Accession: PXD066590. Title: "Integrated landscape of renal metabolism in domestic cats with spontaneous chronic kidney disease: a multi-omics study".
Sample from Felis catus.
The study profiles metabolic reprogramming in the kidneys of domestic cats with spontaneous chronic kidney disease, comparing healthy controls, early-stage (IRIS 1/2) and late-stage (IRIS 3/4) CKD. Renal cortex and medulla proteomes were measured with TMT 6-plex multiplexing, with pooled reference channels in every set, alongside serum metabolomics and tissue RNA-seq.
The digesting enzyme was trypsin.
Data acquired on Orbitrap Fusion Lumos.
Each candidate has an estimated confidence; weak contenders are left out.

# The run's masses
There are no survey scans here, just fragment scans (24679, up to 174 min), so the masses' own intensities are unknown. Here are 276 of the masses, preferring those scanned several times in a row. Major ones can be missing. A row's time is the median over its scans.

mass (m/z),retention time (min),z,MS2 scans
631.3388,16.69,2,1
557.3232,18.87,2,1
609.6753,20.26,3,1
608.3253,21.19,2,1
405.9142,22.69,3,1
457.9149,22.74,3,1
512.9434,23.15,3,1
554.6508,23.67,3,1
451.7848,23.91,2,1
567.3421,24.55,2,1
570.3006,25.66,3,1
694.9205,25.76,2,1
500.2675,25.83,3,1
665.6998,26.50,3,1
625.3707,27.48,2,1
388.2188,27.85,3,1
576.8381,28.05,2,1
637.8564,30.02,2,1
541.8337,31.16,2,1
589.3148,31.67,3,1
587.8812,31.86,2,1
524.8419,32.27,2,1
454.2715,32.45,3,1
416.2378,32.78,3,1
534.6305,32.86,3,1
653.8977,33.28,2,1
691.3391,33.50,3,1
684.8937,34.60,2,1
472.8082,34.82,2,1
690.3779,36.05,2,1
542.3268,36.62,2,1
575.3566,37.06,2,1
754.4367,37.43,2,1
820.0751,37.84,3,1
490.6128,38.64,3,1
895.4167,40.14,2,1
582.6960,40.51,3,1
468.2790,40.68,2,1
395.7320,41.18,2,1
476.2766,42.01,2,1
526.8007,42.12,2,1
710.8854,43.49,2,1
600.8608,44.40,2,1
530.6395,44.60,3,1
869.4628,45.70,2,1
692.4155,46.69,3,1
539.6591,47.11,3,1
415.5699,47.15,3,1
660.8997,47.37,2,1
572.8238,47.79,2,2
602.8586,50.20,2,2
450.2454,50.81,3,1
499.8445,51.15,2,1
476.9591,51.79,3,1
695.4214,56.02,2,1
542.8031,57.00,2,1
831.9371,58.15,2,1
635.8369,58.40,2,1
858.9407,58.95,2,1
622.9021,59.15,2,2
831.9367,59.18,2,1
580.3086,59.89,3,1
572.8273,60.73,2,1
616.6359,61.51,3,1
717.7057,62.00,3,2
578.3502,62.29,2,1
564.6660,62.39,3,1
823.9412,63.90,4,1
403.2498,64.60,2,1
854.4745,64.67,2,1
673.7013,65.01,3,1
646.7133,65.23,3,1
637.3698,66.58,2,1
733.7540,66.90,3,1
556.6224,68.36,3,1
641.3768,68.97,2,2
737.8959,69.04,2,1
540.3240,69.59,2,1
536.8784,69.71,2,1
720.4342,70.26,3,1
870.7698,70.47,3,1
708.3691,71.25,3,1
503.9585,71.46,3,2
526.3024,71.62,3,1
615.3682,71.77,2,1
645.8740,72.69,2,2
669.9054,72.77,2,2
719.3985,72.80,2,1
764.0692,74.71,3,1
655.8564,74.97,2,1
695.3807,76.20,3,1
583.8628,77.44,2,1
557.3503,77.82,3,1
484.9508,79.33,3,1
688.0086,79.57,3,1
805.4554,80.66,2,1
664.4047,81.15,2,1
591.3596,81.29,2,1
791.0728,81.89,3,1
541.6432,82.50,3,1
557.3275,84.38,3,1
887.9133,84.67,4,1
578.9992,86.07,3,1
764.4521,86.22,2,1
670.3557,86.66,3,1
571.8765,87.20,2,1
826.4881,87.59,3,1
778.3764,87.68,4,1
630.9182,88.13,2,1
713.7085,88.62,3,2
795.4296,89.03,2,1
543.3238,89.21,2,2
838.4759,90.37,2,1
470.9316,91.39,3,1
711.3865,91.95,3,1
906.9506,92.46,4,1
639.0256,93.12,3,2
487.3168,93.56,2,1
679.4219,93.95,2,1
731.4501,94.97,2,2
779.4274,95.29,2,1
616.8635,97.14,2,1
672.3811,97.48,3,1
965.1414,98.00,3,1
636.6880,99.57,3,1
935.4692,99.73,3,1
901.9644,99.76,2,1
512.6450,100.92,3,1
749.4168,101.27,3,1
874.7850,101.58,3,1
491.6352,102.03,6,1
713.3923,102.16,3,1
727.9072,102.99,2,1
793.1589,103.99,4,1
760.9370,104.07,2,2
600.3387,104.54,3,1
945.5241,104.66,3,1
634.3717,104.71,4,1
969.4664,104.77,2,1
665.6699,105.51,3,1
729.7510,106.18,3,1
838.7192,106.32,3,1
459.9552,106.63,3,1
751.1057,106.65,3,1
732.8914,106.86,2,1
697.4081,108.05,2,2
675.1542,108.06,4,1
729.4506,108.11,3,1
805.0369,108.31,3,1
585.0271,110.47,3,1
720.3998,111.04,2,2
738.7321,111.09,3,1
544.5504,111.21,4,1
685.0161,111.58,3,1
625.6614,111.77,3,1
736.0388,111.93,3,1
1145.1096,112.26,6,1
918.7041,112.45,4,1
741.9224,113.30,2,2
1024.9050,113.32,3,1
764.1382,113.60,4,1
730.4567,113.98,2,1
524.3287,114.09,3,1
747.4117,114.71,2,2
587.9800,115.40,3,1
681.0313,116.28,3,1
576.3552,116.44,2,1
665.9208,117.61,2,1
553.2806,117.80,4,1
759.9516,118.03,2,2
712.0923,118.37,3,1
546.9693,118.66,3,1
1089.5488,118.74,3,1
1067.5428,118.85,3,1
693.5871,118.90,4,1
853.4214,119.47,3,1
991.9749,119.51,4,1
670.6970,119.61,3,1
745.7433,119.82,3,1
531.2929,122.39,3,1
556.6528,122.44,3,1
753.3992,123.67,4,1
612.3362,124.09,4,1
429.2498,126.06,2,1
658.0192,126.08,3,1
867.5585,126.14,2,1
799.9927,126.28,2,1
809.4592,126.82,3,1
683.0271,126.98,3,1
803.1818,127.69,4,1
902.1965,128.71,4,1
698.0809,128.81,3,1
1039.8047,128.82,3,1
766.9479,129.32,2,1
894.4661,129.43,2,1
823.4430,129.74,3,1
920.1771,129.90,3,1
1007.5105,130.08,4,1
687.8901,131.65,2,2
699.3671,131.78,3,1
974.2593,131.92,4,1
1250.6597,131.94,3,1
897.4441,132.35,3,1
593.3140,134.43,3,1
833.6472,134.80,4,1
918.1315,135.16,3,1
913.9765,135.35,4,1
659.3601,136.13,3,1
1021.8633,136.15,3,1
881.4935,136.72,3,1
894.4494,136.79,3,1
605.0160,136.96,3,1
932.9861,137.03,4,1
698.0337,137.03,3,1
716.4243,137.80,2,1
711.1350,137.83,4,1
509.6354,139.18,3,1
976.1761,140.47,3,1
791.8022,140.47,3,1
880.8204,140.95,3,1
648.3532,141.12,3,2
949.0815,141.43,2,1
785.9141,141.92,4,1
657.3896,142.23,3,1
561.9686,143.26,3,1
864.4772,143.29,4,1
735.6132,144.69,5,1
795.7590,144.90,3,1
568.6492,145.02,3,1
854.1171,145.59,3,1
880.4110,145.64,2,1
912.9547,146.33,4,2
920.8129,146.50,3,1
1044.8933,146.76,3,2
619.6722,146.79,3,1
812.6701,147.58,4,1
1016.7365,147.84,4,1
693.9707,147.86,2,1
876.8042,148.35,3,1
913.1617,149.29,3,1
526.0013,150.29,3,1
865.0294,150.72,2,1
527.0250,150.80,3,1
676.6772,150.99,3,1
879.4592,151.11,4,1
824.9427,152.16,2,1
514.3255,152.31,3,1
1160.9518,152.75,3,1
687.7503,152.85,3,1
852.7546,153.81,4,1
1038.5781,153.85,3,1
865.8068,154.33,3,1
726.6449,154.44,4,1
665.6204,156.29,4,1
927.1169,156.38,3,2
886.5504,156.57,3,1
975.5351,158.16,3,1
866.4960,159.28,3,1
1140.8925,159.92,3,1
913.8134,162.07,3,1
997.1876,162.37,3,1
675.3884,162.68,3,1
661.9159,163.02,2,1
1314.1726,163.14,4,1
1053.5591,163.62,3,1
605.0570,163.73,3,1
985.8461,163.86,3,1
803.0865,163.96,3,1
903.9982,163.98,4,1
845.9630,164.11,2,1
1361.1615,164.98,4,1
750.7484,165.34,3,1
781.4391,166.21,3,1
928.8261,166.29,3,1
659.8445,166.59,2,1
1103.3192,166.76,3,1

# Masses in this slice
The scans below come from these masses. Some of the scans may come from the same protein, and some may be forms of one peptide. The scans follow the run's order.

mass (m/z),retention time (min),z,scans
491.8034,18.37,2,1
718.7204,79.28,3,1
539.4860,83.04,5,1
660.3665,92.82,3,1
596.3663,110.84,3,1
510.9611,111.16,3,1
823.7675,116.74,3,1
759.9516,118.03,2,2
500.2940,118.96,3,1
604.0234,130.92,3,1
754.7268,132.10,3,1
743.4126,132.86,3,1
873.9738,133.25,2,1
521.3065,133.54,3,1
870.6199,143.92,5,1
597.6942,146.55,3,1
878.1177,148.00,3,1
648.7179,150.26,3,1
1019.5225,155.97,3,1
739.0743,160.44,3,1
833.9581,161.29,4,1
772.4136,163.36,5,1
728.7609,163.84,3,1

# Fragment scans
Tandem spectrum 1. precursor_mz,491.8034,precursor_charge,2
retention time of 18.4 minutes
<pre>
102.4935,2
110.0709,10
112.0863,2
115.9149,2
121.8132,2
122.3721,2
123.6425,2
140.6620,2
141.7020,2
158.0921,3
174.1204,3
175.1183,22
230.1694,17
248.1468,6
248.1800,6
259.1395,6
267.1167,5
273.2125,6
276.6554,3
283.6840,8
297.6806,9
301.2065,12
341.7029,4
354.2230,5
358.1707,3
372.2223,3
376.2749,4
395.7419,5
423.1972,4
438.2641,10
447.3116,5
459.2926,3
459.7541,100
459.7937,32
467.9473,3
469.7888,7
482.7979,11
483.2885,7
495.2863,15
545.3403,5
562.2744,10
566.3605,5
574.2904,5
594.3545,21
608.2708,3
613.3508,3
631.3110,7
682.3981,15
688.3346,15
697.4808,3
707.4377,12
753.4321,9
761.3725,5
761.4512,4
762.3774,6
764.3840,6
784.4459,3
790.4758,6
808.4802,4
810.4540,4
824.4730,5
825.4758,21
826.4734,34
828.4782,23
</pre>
Shortlist:
* [+229.1629]-AHGVLTR: confident, 98%
Protein: Xaa-Arg dipeptidase (PM20D2, A0ABI7XM68)
Assigned peaks:
110.0709	H immonium
112.0863	R-NH3 immonium
158.0921	y1-NH3
175.1183	y1
230.1694	tag ion
259.1395	y2-NH3
273.2125	a1
297.6806	b4²⁺
301.2065	b1
341.7029	y6²⁺
354.2230	b5²⁺
372.2223	y3-NH3
395.7419	b6-H2O²⁺
438.2641	b2
482.7979	p-H2O²⁺
483.2885	p-NH3²⁺
495.2863	b3
545.3403	y5
566.3605	a4
594.3545	b4
682.3981	y6
707.4377	b5
790.4758	b6-H2O
808.4802	b6

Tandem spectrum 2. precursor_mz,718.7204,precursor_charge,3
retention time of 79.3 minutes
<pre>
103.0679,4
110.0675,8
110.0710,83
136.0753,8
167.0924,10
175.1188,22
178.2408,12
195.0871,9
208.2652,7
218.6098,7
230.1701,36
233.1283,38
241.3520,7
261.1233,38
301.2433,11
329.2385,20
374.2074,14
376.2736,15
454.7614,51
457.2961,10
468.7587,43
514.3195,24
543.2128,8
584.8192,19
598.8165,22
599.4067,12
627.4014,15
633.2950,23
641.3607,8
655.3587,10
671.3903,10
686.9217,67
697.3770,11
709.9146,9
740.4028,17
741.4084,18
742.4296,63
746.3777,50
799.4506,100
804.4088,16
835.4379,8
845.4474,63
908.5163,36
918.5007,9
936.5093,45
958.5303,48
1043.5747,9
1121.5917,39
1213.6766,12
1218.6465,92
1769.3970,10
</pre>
Shortlist:
* [+229.1629]-VQGIDGHPYIVLNNTER: confident, 99%
Protein: Myosin tail domain-containing protein (CGNL1, A0ABI7Y6B5)
Assigned peaks:
110.0710	H immonium
136.0753	Y immonium
167.0924	internal GH-CO
175.1188	y1
195.0871	internal GH
230.1701	tag ion
233.1283	internal PY-CO
261.1233	internal PY
301.2433	a1
329.2385	b1
374.2074	internal PYI
457.2961	b2
468.7587	b7²⁺
514.3195	b3
598.8165	b9²⁺
599.4067	a4
627.4014	b4
633.2950	y5
655.3587	b10²⁺
742.4296	b5
746.3777	y6
799.4506	b6
845.4474	y7
908.5163	a7
918.5007	b7-H2O
936.5093	b7
958.5303	y8
1121.5917	y9
1218.6465	y10

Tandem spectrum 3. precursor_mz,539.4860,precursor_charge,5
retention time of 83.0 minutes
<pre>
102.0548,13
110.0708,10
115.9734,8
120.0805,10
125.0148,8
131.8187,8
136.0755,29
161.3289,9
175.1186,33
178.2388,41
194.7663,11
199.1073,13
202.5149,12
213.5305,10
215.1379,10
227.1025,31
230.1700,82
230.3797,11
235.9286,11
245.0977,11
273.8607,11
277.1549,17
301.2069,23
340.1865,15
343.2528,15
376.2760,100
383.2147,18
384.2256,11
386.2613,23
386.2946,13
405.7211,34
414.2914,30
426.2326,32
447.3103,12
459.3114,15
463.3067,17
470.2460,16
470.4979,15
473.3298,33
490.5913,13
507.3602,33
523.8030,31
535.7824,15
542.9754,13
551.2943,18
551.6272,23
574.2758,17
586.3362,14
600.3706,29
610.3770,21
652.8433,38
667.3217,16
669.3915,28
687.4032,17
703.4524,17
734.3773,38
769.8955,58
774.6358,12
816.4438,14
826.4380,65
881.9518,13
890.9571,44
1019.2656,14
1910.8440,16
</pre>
Shortlist:
* [+229.1629]-AIWSEPELAYEEHRAHGVLTR: confident, 99%
Protein: Xaa-Arg dipeptidase (PM20D2, A0ABI7XM68)
Assigned peaks:
102.0548	E immonium
110.0708	H immonium
136.0755	Y immonium
175.1186	y1
230.1700	tag ion
301.2069	b1
340.1865	internal PEL
386.2946	a2
414.2914	b2
523.8030	y9²⁺
551.2943	y14³⁺
551.6272	y14³⁺ isotope
600.3706	b3
652.8433	y11²⁺
669.3915	b4-H2O
687.4032	b4
734.3773	y12²⁺
769.8955	y13²⁺
816.4438	b5
826.4380	y14²⁺
881.9518	y15-H2O²⁺
890.9571	y15²⁺

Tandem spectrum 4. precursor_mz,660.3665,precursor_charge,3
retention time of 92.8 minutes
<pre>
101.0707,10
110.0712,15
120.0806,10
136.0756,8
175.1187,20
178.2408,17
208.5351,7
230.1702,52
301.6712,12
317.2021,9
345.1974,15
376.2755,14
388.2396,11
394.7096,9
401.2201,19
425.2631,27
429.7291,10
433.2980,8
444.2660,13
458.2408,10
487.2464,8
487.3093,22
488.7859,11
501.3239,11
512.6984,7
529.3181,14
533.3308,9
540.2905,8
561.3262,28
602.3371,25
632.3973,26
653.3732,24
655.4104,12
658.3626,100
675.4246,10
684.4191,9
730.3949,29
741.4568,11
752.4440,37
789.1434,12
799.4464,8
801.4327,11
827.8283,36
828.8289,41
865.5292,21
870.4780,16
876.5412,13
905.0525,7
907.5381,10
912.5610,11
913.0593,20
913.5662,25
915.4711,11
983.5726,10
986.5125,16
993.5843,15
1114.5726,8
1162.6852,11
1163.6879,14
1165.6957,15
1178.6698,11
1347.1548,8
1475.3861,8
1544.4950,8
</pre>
Shortlist:
* [+229.1629]-SAVDQAGGAQIVIDHLR: confident, 99%
Protein: Rap1 GTPase-GDP dissociation stimulator 1 (RAP1GDS1, A0ABI7Y9G1)
Assigned peaks:
101.0707	Q immonium
110.0712	H immonium
175.1187	y1
230.1702	tag ion
317.2021	b1
388.2396	b2
425.2631	y3
487.3093	b3
488.7859	y8-NH3²⁺
540.2905	y4
561.3262	y10²⁺
602.3371	b4
653.3732	y5
730.3949	b5
752.4440	y6
801.4327	b6
865.5292	y7
915.4711	b8
986.5125	b9
993.5843	y8
1114.5726	b10
1178.6698	y11

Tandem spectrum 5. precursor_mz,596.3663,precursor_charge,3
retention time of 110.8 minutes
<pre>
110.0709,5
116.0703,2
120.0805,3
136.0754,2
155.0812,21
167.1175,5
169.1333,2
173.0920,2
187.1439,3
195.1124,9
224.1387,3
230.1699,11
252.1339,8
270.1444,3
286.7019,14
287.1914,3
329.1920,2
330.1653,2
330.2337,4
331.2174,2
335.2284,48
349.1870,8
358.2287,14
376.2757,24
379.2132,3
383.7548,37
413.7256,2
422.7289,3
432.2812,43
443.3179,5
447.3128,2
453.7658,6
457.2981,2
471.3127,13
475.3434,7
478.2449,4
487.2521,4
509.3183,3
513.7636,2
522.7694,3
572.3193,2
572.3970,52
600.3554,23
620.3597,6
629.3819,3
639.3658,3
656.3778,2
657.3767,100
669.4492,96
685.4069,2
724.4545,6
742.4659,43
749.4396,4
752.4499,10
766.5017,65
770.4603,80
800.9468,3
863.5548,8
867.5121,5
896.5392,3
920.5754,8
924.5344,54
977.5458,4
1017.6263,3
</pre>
Shortlist:
* [+229.1629]-GALEGLPGPPPPVK[+229.1629]: confident, 99%
Protein: Xaa-Arg dipeptidase (PM20D2, A0ABI7XM68)
Assigned peaks:
155.0812	internal PG
167.1175	internal PP-CO
195.1124	internal PP
230.1699	tag ion
252.1339	internal PGP
286.7019	y3²⁺
287.1914	b1
330.2337	a2
335.2284	y4²⁺
349.1870	internal PGPP
358.2287	b2
376.2757	y1
383.7548	y5²⁺
432.2812	y6²⁺
443.3179	a3
471.3127	b3
475.3434	y2
509.3183	y8²⁺
572.3970	y3
600.3554	b4
629.3819	a5
639.3658	b5-H2O
657.3767	b5
669.4492	y4
742.4659	a6
752.4499	b6-H2O
766.5017	y5
770.4603	b6
863.5548	y6
867.5121	b7
896.5392	a8
920.5754	y7
924.5344	b8
1017.6263	y8

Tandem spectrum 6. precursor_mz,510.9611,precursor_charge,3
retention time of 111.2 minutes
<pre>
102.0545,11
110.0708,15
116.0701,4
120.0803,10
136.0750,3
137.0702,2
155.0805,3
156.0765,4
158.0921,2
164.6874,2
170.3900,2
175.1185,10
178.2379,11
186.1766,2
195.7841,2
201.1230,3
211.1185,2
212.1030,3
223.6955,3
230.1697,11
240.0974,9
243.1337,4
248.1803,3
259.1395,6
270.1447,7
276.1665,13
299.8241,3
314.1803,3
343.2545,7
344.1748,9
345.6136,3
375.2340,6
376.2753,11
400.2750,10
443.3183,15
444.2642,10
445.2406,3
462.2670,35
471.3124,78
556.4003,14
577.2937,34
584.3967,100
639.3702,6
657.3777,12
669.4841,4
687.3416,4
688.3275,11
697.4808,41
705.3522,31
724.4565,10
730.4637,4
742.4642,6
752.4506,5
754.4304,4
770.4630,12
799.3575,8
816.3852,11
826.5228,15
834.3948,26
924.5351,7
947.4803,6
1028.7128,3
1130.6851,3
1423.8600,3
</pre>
Shortlist:
* [+229.1629]-IGALLEQDSVTR: confident, 99%
Protein: ADP-ribosylhydrolase ARH3 (ADPRS, A0ABI7ZRU0)
Assigned peaks:
102.0545	E immonium
158.0921	y1-NH3
175.1185	y1
201.1230	internal VT
230.1697	tag ion
243.1337	internal LE
259.1395	y2-NH3
276.1665	y2
343.2545	b1
344.1748	y6-H2O²⁺
375.2340	y3
400.2750	b2
443.3183	a3
445.2406	y4-NH3
462.2670	y4
471.3124	b3
556.4003	a4
577.2937	y5
584.3967	b4
669.4841	a5
687.3416	y6-H2O
688.3275	y6-NH3
697.4808	b5
705.3522	y6
816.3852	y7-H2O
826.5228	b6
834.3948	y7
947.4803	y8

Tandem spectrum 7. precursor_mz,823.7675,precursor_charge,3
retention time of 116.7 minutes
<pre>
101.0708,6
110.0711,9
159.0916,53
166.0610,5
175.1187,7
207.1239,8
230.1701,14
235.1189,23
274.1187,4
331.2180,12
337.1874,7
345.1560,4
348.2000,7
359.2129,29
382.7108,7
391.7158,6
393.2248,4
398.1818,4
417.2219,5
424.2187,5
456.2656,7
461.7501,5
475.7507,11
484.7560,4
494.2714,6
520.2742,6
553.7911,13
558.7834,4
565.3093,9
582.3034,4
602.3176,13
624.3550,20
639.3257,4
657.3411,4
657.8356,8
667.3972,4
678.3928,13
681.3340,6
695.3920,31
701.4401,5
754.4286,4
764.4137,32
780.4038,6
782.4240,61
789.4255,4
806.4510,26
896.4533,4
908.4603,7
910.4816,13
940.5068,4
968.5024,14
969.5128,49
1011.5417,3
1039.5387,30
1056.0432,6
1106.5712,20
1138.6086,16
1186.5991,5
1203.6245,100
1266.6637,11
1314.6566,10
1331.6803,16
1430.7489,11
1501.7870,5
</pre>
Shortlist:
* [+229.1629]-EPPAASWAVQPHYQLATAFR: confident, 99%
Protein: Xaa-Arg dipeptidase (PM20D2, A0ABI7XM68)
Assigned peaks:
101.0708	Q immonium
110.0711	H immonium
159.0916	W immonium
175.1187	y1
207.1239	internal PH-CO
230.1701	tag ion
235.1189	internal PH
274.1187	internal SW
331.2180	a1
337.1874	internal PPAA
345.1560	internal ASW
359.2129	b1
393.2248	y3
398.1818	internal PHY
424.2187	internal PPAAS
456.2656	b2
494.2714	y4
553.7911	y9²⁺
565.3093	y5
602.3176	y10²⁺
624.3550	b4
639.3257	internal PHYQL
657.3411	y11-H2O²⁺
657.8356	y11-NH3²⁺
667.3972	a5
678.3928	y6
695.3920	b5
754.4286	a6
764.4137	b6-H2O
782.4240	b6
789.4255	y7-NH3
806.4510	y7
896.4533	b14²⁺
940.5068	a7
968.5024	b7
969.5128	y8
1011.5417	a8
1039.5387	b8
1056.0432	y19²⁺
1106.5712	y9
1138.6086	b9
1186.5991	y10-NH3
1203.6245	y10
1266.6637	b10
1314.6566	y11-NH3
1331.6803	y11
1430.7489	y12
1501.7870	y13

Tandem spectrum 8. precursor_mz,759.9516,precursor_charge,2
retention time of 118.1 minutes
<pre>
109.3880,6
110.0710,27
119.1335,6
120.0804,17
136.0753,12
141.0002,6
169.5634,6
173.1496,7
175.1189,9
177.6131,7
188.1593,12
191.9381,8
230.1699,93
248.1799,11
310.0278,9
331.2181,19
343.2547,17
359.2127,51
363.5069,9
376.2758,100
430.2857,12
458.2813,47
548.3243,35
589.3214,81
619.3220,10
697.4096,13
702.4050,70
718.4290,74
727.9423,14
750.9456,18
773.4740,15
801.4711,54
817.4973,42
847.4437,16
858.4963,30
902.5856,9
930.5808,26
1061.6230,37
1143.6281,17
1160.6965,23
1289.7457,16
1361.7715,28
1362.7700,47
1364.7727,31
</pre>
Shortlist:
* [+229.1629]-EVMLVGIGDK[+229.1629]: confident, 99%
Protein: ATP synthase subunit gamma (ATP5F1C, A0ABI7YGW2)
Assigned peaks:
230.1699	tag ion
331.2181	a1
359.2127	b1
376.2758	y1
430.2857	a2
458.2813	b2
548.3243	y3
589.3214	b3
702.4050	b4
718.4290	y5
750.9456	p-H2O²⁺
773.4740	a5
801.4711	b5
817.4973	y6
858.4963	b6
930.5808	y7
1061.6230	y8
1143.6281	b9
1160.6965	y9

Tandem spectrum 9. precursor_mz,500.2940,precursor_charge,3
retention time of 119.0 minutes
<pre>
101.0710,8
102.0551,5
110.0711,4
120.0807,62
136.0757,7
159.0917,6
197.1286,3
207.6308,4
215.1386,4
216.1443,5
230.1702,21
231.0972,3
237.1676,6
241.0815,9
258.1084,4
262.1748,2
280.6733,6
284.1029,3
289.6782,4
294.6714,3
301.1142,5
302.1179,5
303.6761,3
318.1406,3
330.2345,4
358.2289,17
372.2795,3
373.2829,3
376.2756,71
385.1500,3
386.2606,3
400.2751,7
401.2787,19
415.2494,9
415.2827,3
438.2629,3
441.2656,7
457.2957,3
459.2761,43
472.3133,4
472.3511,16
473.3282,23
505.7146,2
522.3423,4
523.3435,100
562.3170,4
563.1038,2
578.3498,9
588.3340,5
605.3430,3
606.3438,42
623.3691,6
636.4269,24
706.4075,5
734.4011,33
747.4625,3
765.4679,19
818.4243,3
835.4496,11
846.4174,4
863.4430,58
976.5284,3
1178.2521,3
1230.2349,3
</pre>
Shortlist:
* [+229.1629]-QTFQELFK[+229.1629]: confident, 99%
Protein: Glucosylceramidase beta 3 (gene/pseudogene) (GBA3, A0ABI7ZGT9)
Assigned peaks:
101.0710	Q immonium
102.0551	E immonium
120.0807	F immonium
230.1702	tag ion
258.1084	internal QE
262.1748	y2²⁺
330.2345	a1
358.2289	b1
376.2756	y1
438.2629	y5-H2O²⁺
441.2656	b2-H2O
459.2761	b2
523.3435	y2
562.3170	y7-H2O²⁺
578.3498	a3
588.3340	b3-H2O
606.3438	b3
636.4269	y3
706.4075	a4
734.4011	b4
747.4625	y4-H2O
765.4679	y4
835.4496	a5
846.4174	b5-NH3
863.4430	b5
976.5284	b6

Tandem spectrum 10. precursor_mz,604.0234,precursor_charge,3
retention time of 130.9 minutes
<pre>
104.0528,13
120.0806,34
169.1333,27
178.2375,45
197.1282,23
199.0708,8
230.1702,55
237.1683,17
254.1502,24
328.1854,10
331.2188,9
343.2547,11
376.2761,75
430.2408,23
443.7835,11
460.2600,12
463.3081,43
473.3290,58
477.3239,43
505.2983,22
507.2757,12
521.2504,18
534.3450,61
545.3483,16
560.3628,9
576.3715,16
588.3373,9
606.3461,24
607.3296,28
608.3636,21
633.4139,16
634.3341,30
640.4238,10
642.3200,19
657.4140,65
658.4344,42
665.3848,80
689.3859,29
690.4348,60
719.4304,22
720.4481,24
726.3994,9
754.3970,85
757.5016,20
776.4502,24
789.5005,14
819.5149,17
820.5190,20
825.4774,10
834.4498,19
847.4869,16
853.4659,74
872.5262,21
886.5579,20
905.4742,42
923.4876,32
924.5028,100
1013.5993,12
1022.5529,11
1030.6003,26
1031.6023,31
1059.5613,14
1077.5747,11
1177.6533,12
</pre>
Shortlist:
* [+229.1629]-TEFFVAPVGVASK[+229.1629]: confident, 99%
Protein: Ladinin-1 (LAD1, A0ABI7W7U8)
Assigned peaks:
120.0806	F immonium
230.1702	tag ion
254.1502	internal PVG
331.2188	b1
376.2761	y1
443.7835	y7²⁺
460.2600	b2
463.3081	y2
534.3450	y3
607.3296	b3
633.4139	y4
690.4348	y5
726.3994	a4
754.3970	b4
789.5005	y6
825.4774	a5
853.4659	b5
886.5579	y7
924.5028	b6
1177.6533	b9
Probably mixed in: [+229.1629]-IMNTFSVMPSPK[+229.1629] [z=3] - y2 473.3290, y3 560.3628, b3 588.3373, y4 657.4140, b4 689.3859, b6 923.4876, b7 1022.5529

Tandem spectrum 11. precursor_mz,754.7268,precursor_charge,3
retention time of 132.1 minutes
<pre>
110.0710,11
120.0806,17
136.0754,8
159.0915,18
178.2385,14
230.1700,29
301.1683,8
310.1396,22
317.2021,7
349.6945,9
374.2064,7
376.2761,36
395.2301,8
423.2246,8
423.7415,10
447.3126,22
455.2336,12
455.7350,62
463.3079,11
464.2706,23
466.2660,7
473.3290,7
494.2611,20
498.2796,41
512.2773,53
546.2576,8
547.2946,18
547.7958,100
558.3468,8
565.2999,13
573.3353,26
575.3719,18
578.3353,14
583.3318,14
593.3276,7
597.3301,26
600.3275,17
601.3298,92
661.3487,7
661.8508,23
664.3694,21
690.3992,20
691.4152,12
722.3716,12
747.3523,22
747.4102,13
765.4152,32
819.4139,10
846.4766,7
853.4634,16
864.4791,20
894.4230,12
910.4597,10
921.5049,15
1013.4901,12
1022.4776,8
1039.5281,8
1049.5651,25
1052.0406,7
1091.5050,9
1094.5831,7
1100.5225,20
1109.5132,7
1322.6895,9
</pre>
Shortlist:
* [+229.1629]-GMFVTVGQLSC[+57.0215]YDQAK[+229.1629]: confident, 99%
Protein: Large ribosomal subunit protein bL12 oligomerization domain-containing protein (MRPL12, A0ABI7ZN58)
Assigned peaks:
120.0806	F immonium
136.0754	Y immonium
230.1700	tag ion
376.2761	y1
447.3126	y2
547.2946	b3-H2O
558.3468	y3-NH3
565.2999	b3
575.3719	y3
664.3694	b4
690.3992	y4
747.4102	b5-H2O
765.4152	b5
846.4766	b6-H2O
853.4634	y5
864.4791	b6
921.5049	b7
1013.4901	y6
1049.5651	b8
1100.5225	y7

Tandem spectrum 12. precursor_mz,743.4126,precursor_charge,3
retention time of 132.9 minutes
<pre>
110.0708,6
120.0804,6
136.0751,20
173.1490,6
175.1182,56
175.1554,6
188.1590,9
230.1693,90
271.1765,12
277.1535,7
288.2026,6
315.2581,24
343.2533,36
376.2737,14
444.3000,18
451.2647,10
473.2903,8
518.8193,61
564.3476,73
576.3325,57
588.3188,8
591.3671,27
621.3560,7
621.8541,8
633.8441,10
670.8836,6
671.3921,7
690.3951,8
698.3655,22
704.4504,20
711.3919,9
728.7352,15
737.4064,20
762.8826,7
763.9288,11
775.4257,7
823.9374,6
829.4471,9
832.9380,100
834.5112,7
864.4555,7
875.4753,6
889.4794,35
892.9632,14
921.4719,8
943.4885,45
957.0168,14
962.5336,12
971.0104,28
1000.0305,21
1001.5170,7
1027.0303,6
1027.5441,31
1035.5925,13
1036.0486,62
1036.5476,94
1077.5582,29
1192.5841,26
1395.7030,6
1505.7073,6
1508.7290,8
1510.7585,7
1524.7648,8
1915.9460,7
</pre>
Shortlist:
* [+229.1629]-LTFLEEDDK[+229.1629]DLYIR: confident, 99%
Protein: Dipeptidyl aminopeptidase III (P3H1, A0ABI8ASH2)
Assigned peaks:
120.0804	F immonium
136.0751	Y immonium
175.1182	y1
230.1693	tag ion
271.1765	y2-NH3
277.1535	internal LY
288.2026	y2
315.2581	a1
343.2533	b1
444.3000	b2
451.2647	y3
473.2903	internal DK[+229.1629]
518.8193	y6²⁺
564.3476	y4
576.3325	y7²⁺
588.3188	internal DDK[+229.1629]
591.3671	b3
633.8441	y8²⁺
698.3655	y9²⁺
704.4504	b4
737.4064	p-H2O³⁺
762.8826	y10²⁺
775.4257	b9²⁺
823.9374	b10-H2O²⁺
832.9380	b10²⁺
889.4794	b11²⁺
892.9632	y12²⁺
943.4885	y13²⁺
962.5336	b6
971.0104	b12²⁺
1027.5441	b13²⁺
1077.5582	b7
1192.5841	b8
1524.7648	y10

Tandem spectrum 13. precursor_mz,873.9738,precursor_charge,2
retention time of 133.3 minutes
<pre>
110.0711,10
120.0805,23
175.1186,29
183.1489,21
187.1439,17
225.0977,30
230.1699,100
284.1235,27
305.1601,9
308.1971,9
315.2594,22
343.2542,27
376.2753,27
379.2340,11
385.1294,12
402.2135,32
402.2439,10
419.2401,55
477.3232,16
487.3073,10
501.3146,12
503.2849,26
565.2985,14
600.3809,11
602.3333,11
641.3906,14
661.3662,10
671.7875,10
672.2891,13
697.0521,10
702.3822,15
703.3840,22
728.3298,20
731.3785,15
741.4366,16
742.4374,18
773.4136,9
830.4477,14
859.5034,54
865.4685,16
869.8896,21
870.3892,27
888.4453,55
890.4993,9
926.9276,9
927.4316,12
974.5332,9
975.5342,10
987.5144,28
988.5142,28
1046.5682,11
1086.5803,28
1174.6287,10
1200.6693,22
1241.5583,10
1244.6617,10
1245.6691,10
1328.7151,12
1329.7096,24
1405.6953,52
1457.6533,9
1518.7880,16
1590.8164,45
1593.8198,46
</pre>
Shortlist:
* [+229.1629]-LC[+57.0215]AQADVVLEPFR: confident, 99%
Protein: Alpha-methylacyl-CoA racemase (SLC45A2, A0ABI7Y157)
Assigned peaks:
120.0805	F immonium
175.1186	y1
230.1699	tag ion
305.1601	y2-NH3
315.2594	a1
343.2542	b1
402.2135	y3-NH3
419.2401	y3
503.2849	b2
661.3662	y5
702.3822	b4
773.4136	b5
859.5034	y7
865.4685	p-NH3²⁺
888.4453	b6
974.5332	y8
975.5342	y8 isotope
987.5144	b7
988.5142	b7 isotope
1086.5803	b8
1244.6617	y11
1245.6691	y11 isotope
1328.7151	b10

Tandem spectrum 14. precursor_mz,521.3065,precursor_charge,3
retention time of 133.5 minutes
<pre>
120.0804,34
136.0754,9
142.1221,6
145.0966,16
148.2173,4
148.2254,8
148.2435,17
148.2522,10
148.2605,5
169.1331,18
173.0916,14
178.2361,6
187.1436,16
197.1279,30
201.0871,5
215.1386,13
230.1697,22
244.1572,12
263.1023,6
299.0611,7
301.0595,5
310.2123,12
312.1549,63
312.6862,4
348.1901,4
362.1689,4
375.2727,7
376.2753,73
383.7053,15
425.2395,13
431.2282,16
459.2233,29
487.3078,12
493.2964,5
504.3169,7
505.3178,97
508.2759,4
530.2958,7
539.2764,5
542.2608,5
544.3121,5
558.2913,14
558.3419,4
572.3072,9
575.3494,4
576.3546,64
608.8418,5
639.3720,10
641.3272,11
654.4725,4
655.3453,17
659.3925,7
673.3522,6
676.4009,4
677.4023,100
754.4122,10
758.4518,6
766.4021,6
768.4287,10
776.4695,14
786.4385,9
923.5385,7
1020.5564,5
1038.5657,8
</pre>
Shortlist:
* ITLPVDFVTAEK[+229.1629]: confident, 99%
Protein: Phosphoglycerate kinase (PGK1, A0ABI7VS79)
Assigned peaks:
120.0804	F immonium
145.0966	internal TA-CO
173.0916	internal TA
187.1436	a2
197.1279	b2-H2O
201.0871	internal AE
215.1386	b2
230.1697	tag ion
244.1572	y2-H2O²⁺
263.1023	internal DF
310.2123	b3-H2O
312.1549	internal PVD
348.1901	internal FVT
362.1689	internal VDF
376.2753	y1
425.2395	internal LPVD
459.2233	internal PVDF
487.3078	y2-H2O
505.3178	y2
558.2913	internal PVDFV
558.3419	y3-H2O
576.3546	y3
608.8418	y9-H2O²⁺
639.3720	b6
659.3925	y4-H2O
677.4023	y4
768.4287	b7-H2O
776.4695	y5
786.4385	b7
923.5385	y6
1020.5564	y7-H2O
1038.5657	y7

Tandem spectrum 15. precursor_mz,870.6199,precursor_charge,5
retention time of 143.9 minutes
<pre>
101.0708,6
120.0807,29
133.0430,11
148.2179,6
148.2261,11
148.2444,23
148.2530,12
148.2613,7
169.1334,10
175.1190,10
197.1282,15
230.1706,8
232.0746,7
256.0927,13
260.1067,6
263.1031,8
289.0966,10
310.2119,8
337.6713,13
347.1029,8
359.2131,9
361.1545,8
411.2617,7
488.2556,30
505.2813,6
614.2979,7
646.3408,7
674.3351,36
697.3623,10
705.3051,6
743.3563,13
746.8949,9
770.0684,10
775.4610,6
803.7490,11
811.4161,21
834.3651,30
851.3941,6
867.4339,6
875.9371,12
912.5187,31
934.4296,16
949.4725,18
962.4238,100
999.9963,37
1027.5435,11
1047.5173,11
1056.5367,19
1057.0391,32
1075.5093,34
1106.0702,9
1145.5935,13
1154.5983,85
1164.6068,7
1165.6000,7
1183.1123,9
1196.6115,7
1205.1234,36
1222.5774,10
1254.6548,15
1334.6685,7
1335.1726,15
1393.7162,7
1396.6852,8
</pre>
Shortlist:
* [+229.1629]-EEWC[+57.0215]QIFDGTDAC[+57.0215]VTPVLTFEEVTQHDHNK[+229.1629]ER: confident, 99%
Protein: Alpha-methylacyl-CoA racemase (SLC45A2, A0ABI7Y157)
Assigned peaks:
101.0708	Q immonium
120.0807	F immonium
133.0430	C(cam) immonium
169.1334	internal PV-CO
175.1190	y1
197.1282	internal PV
230.1706	tag ion
232.0746	internal AC[+57.0215]
260.1067	internal C[+57.0215]V
263.1031	internal FD
289.0966	internal C[+57.0215]Q
310.2119	internal PVL
347.1029	internal DAC[+57.0215]
359.2131	b1
361.1545	internal C[+57.0215]VT
411.2617	internal TPVL
488.2556	b2
646.3408	a3
674.3351	b3
697.3623	y9²⁺
746.8949	y10²⁺
770.0684	y17³⁺
775.4610	y4
803.7490	y18³⁺
811.4161	y11²⁺
834.3651	b4
875.9371	y12²⁺
912.5187	y5
934.4296	a5
949.4725	y13²⁺
962.4238	b5
999.9963	y14²⁺
1027.5435	y6
1047.5173	a6
1056.5367	y15²⁺
1057.0391	y15²⁺ isotope
1075.5093	b6
1106.0702	y16²⁺
1145.5935	y17-H2O²⁺
1154.5983	y17²⁺
1164.6068	y7
1165.6000	y7 isotope
1196.6115	y18-NH3²⁺
1205.1234	y18²⁺
1222.5774	b7
1254.6548	y19²⁺
1334.6685	y20²⁺
1335.1726	y20²⁺ isotope
1393.7162	y9

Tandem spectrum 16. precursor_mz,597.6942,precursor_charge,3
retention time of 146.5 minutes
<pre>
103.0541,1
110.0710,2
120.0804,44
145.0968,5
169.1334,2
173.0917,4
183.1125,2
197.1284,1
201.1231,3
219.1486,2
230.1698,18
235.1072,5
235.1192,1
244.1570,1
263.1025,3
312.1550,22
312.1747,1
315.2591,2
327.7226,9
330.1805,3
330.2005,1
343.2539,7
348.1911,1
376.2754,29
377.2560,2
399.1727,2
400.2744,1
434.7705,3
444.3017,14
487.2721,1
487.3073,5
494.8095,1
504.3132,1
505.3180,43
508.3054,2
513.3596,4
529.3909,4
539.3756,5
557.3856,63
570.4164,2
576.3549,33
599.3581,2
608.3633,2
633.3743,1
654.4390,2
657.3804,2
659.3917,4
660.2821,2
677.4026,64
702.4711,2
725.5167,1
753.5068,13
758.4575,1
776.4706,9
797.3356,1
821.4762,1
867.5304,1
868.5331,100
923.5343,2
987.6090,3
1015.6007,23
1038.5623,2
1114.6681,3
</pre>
Against scan 14, the neutral mass is about 229.16 Da heavier. The peaks in common include scan 14's y1, y2, y3, y4, y5, y6 and y7. Shifted by that mass: that scan's b2 to 444.3017, b6 to 868.5331, b7 to 1015.6007.
Shortlist:
* [+229.1629]-ITLPVDFVTAEK[+229.1629]: confident, 99%
Protein: Phosphoglycerate kinase (PGK1, A0ABI7VS79)
Assigned peaks:
120.0804	F immonium
145.0968	internal TA-CO
169.1334	internal PV-CO
173.0917	internal TA
183.1125	internal VT-H2O
197.1284	internal PV
201.1231	internal VT
230.1698	tag ion
235.1072	internal DF-CO
244.1570	y2-H2O²⁺
263.1025	internal DF
312.1550	internal PVD
315.2591	a1
330.1805	internal FVT-H2O
330.2005	y4-H2O²⁺
343.2539	b1
348.1911	internal FVT
376.2754	y1
444.3017	b2
487.3073	y2-H2O
505.3180	y2
529.3909	a3
539.3756	b3-H2O
557.3856	b3
576.3549	y3
654.4390	b4
659.3917	y4-H2O
677.4026	y4
725.5167	a5
753.5068	b5
758.4575	y5-H2O
776.4706	y5
868.5331	b6
923.5343	y6
987.6090	a7
1015.6007	b7
1038.5623	y7
1114.6681	b8

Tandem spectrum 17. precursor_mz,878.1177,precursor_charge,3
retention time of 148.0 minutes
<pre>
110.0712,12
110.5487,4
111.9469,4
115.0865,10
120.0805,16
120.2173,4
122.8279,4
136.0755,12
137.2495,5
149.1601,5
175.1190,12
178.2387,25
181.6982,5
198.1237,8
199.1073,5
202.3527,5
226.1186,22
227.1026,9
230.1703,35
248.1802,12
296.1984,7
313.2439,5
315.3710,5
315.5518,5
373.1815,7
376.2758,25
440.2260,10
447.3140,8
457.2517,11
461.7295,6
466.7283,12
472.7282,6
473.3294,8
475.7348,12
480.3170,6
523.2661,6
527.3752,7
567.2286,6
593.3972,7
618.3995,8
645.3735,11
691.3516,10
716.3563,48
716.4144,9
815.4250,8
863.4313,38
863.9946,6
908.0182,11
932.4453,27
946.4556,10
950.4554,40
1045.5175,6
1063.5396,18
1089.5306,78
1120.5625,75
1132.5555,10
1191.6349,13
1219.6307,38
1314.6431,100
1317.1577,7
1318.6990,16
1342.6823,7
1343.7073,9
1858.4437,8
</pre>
Shortlist:
* [+229.1629]-GWAGDFSLGVVPQPEATFSPGQR: confident, 99%
Protein: FACT complex subunit SSRP1 (TNKS1BP1, A0ABI7YJM3)
Assigned peaks:
120.0805	F immonium
175.1190	y1
198.1237	internal PQ-CO
199.1073	internal PE-CO
226.1186	internal PQ
227.1026	internal PE
230.1703	tag ion
296.1984	internal VVP
440.2260	y4-NH3
457.2517	y4
691.3516	y6
716.3563	b5
863.4313	b6
932.4453	b7-H2O
950.4554	b7
1063.5396	b8
1089.5306	y10
1120.5625	b9
1191.6349	a10
1219.6307	b10
1314.6431	y12
1318.6990	b11

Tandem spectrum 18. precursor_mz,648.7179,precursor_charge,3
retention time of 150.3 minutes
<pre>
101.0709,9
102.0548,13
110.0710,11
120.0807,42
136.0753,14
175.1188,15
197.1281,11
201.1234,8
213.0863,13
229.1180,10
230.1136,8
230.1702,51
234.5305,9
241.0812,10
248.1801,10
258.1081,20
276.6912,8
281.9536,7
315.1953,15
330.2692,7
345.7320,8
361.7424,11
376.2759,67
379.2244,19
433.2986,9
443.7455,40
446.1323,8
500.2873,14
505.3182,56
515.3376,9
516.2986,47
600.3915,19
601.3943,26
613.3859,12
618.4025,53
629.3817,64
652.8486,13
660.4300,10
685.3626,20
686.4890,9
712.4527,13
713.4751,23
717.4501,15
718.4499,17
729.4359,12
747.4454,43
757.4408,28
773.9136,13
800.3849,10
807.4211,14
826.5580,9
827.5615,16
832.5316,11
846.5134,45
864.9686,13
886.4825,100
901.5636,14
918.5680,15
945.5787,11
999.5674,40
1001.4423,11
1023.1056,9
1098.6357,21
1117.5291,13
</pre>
Shortlist:
* [+229.1629]-SQALQELVVELEK[+229.1629]: confident, 99%
Protein: RING-type E3 ubiquitin transferase (TRIM21, A0ABI7ZPY1)
Assigned peaks:
101.0709	Q immonium
102.0548	E immonium
201.1234	internal VE-CO
229.1180	internal VE
230.1136	internal QE-CO
230.1702	tag ion
258.1081	internal QE
376.2759	y1
505.3182	y2
516.2986	b3
600.3915	y3-H2O
618.4025	y3
629.3817	b4
729.4359	y4-H2O
747.4454	y4
757.4408	b5
846.5134	y5
886.4825	b6
945.5787	y6
999.5674	b7
1098.6357	b8

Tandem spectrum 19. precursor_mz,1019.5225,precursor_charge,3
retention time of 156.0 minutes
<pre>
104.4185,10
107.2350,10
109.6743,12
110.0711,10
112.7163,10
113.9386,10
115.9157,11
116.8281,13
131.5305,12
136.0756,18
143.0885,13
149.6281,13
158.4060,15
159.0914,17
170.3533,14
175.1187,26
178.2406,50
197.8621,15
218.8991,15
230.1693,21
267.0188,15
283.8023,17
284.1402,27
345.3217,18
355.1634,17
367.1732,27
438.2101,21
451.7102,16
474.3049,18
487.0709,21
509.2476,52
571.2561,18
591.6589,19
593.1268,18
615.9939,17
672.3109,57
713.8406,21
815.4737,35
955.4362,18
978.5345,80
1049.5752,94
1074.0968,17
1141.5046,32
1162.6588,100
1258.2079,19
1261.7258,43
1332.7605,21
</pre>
Shortlist:
* ASHAAAYPWEGVNALDAAVLAYNNLSVLR: confident, 99%
Protein: Xaa-Arg dipeptidase (PM20D2, A0ABI7XM68)
Assigned peaks:
110.0711	H immonium
136.0756	Y immonium
159.0914	W immonium
175.1187	y1
284.1402	internal PW
367.1732	b4
438.2101	b5
474.3049	y4
509.2476	b6
571.2561	b11²⁺
672.3109	b7
815.4737	y7
955.4362	b9
978.5345	y8
1049.5752	y9
1141.5046	b11
1162.6588	y10
1261.7258	y11
1332.7605	y12

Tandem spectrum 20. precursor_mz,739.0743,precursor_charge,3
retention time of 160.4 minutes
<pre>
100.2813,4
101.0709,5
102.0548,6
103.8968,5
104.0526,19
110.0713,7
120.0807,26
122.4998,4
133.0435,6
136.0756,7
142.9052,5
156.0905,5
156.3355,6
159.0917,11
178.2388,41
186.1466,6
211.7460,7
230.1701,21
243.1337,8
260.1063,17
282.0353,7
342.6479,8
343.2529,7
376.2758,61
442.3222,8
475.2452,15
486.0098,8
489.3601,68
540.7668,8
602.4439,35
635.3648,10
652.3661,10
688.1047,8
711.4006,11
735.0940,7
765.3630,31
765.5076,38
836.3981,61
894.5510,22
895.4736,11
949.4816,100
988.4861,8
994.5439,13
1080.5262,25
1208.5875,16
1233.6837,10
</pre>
Shortlist:
* [+229.1629]-QYEDALMQLEYILK[+229.1629]: confident, 99%
Protein: Cytochrome P450 family 20 subfamily A member 1 (CYP20A1, A0ABI7ZVH4)
Assigned peaks:
101.0709	Q immonium
102.0548	E immonium
104.0526	M immonium
136.0756	Y immonium
230.1701	tag ion
243.1337	internal LE
260.1063	internal MQ
376.2758	y1
489.3601	y2
602.4439	y3
765.3630	b4
765.5076	y4
836.3981	b5
894.5510	y5
949.4816	b6
1080.5262	b7
1208.5875	b8

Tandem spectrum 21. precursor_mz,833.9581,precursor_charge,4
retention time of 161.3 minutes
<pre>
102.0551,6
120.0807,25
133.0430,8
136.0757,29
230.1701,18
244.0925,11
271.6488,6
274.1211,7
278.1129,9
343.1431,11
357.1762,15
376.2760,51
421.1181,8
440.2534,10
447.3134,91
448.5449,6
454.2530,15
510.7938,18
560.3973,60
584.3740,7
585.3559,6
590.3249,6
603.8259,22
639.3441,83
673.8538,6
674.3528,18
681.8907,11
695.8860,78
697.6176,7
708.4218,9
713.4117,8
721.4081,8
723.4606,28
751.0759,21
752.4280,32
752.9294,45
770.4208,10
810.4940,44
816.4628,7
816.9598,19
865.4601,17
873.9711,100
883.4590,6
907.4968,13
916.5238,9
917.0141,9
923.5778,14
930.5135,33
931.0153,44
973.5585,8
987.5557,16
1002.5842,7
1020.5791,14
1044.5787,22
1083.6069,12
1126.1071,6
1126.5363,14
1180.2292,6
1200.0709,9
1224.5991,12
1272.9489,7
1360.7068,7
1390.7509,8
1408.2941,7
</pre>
Shortlist:
* [+229.1629]-QNIQGHLGEALIQDLINYC[+57.0215]LSYIAK[+229.1629]: confident, 99%
Protein: Phosphomannomutase (PMM2, A0ABI7WP65)
Assigned peaks:
102.0551	E immonium
133.0430	C(cam) immonium
136.0757	Y immonium
230.1701	tag ion
244.0925	internal QD
274.1211	internal C[+57.0215]L
278.1129	internal NY
357.1762	internal IQD
376.2760	y1
447.3134	y2
454.2530	b6²⁺
510.7938	b7²⁺
560.3973	y3
585.3559	b3
603.8259	b9²⁺
639.3441	b10²⁺
695.8860	b11²⁺
713.4117	b4
723.4606	y4
752.4280	b12²⁺
752.9294	b12²⁺ isotope
810.4940	y5
816.4628	b13²⁺
865.4601	b14-NH3²⁺
873.9711	b14²⁺
907.4968	b6
923.5778	y6
930.5135	b15²⁺
931.0153	b15²⁺ isotope
1020.5791	b7
1083.6069	y7
1360.7068	y9

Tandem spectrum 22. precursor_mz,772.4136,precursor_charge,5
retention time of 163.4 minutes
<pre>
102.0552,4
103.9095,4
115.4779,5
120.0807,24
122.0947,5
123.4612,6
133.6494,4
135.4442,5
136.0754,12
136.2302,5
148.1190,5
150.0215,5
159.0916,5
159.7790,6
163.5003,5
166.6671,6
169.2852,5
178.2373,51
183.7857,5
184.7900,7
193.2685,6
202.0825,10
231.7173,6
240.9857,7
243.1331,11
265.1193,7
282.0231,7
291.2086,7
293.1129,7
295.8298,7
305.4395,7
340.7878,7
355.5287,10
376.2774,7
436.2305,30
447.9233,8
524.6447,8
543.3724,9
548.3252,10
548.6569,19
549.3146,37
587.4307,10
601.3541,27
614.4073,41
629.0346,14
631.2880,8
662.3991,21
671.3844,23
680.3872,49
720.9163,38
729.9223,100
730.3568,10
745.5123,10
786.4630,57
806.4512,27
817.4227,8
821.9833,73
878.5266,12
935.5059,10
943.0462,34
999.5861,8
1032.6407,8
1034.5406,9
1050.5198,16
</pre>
Shortlist:
* [+229.1629]-K[+229.1629]PPTFGDASVIALELLNSGYEFDEGSIIFNR: confident, 99%
Protein: ATP synthase subunit gamma (ATP5F1C, A0ABI7YGW2)
Assigned peaks:
102.0552	E immonium
120.0807	F immonium
136.0754	Y immonium
202.0825	internal NS
243.1331	internal LE
265.1193	internal YE-CO
293.1129	internal YE
436.2305	y3
549.3146	y4
587.4307	b1
601.3541	b7²⁺
662.3991	y5
671.3844	b9-H2O²⁺
680.3872	b9²⁺
720.9163	b10-H2O²⁺
729.9223	b10²⁺
786.4630	b11²⁺
806.4512	y7
821.9833	b12²⁺
878.5266	b13²⁺
943.0462	b14²⁺
999.5861	b15²⁺
1050.5198	y9

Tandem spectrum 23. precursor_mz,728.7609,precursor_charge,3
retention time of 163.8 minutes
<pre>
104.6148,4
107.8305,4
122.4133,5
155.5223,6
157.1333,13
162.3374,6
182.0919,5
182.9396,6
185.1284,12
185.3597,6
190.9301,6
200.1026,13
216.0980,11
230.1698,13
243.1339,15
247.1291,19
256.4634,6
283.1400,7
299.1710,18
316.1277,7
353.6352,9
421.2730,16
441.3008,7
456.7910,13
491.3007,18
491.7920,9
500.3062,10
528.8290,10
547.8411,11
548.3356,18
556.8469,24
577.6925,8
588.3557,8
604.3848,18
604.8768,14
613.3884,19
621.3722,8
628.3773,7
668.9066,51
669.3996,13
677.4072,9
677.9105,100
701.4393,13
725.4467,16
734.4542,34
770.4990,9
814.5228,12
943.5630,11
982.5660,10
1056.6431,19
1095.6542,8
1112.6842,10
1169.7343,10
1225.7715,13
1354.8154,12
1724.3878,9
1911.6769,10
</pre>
Shortlist:
* QAVITK[+229.1629]ELIEIISGAAALD: fairly confident, 90%
Protein: ATP synthase subunit gamma (ATP5F1C, A0ABI7YGW2)
Assigned peaks:
157.1333	internal AL-CO
182.0919	b2-H2O
185.1284	internal AL
200.1026	b2
216.0980	internal SGA
230.1698	tag ion
243.1339	internal EL
247.1291	y2
299.1710	b3
491.3007	b7-H2O²⁺
491.7920	b7-NH3²⁺
500.3062	b7²⁺
547.8411	b8-H2O²⁺
548.3356	b8-NH3²⁺
556.8469	b8²⁺
588.3557	internal TK[+229.1629]E
604.3848	b9-H2O²⁺
604.8768	b9-NH3²⁺
613.3884	b9²⁺
668.9066	b10-H2O²⁺
669.3996	b10-NH3²⁺
677.9105	b10²⁺
701.4393	internal ITK[+229.1629]E
725.4467	b11-H2O²⁺
734.4542	b11²⁺
943.5630	y16²⁺
1095.6542	b8-NH3
1112.6842	b8
1225.7715	b9
1354.8154	b10

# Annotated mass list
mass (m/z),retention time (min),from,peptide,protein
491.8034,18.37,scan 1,[+229.1629]-AHGVLTR,PM20D2
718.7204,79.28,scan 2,[+229.1629]-VQGIDGHPYIVLNNTER,CGNL1
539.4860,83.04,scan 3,[+229.1629]-AIWSEPELAYEEHRAHGVLTR,PM20D2
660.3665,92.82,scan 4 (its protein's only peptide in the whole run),[+229.1629]-SAVDQAGGAQIVIDHLR,RAP1GDS1 (rests on one peptide)
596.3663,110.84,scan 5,[+229.1629]-GALEGLPGPPPPVK[+229.1629],PM20D2
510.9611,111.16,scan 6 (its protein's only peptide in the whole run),[+229.1629]-IGALLEQDSVTR,ADPRS (rests on one peptide)
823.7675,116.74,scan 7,[+229.1629]-EPPAASWAVQPHYQLATAFR,PM20D2
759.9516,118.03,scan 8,[+229.1629]-EVMLVGIGDK[+229.1629],ATP5F1C
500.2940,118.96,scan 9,[+229.1629]-QTFQELFK[+229.1629],GBA3
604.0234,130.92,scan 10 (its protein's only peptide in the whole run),[+229.1629]-TEFFVAPVGVASK[+229.1629],LAD1 (rests on one peptide)
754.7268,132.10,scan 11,[+229.1629]-GMFVTVGQLSC[+57.0215]YDQAK[+229.1629],MRPL12
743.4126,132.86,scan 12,[+229.1629]-LTFLEEDDK[+229.1629]DLYIR,P3H1
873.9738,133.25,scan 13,[+229.1629]-LC[+57.0215]AQADVVLEPFR,SLC45A2
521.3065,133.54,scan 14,ITLPVDFVTAEK[+229.1629],PGK1
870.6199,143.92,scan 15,[+229.1629]-EEWC[+57.0215]QIFDGTDAC[+57.0215]VTPVLTFEEVTQHDHNK[+229.1629]ER,SLC45A2
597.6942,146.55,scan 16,[+229.1629]-ITLPVDFVTAEK[+229.1629],PGK1
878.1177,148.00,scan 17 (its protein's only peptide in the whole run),[+229.1629]-GWAGDFSLGVVPQPEATFSPGQR,TNKS1BP1 (rests on one peptide)
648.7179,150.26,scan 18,[+229.1629]-SQALQELVVELEK[+229.1629],TRIM21
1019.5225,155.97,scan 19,ASHAAAYPWEGVNALDAAVLAYNNLSVLR,PM20D2
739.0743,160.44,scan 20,[+229.1629]-QYEDALMQLEYILK[+229.1629],CYP20A1
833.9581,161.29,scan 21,[+229.1629]-QNIQGHLGEALIQDLINYC[+57.0215]LSYIAK[+229.1629],PMM2
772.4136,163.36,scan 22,[+229.1629]-K[+229.1629]PPTFGDASVIALELLNSGYEFDEGSIIFNR,ATP5F1C
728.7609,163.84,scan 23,QAVITK[+229.1629]ELIEIISGAAALD,ATP5F1C

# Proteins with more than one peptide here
- Scans 1, 3, 5, 7 and 19: 5 peptides of Xaa-Arg dipeptidase (PM20D2, A0ABI7XM68). These scans cover residues 44-64, 69-88, 139-152 and 211-239 of its 433 residues.
- Scans 8, 22 and 23: 3 peptides of ATP synthase subunit gamma (ATP5F1C, A0ABI7YGW2). These scans cover residues 127-136, 159-189 and 280-298 of its 298 residues.
- Scans 13 and 15: 2 peptides of Alpha-methylacyl-CoA racemase (SLC45A2, A0ABI7Y157). These scans cover residues 69-81 and 281-312 of its 362 residues.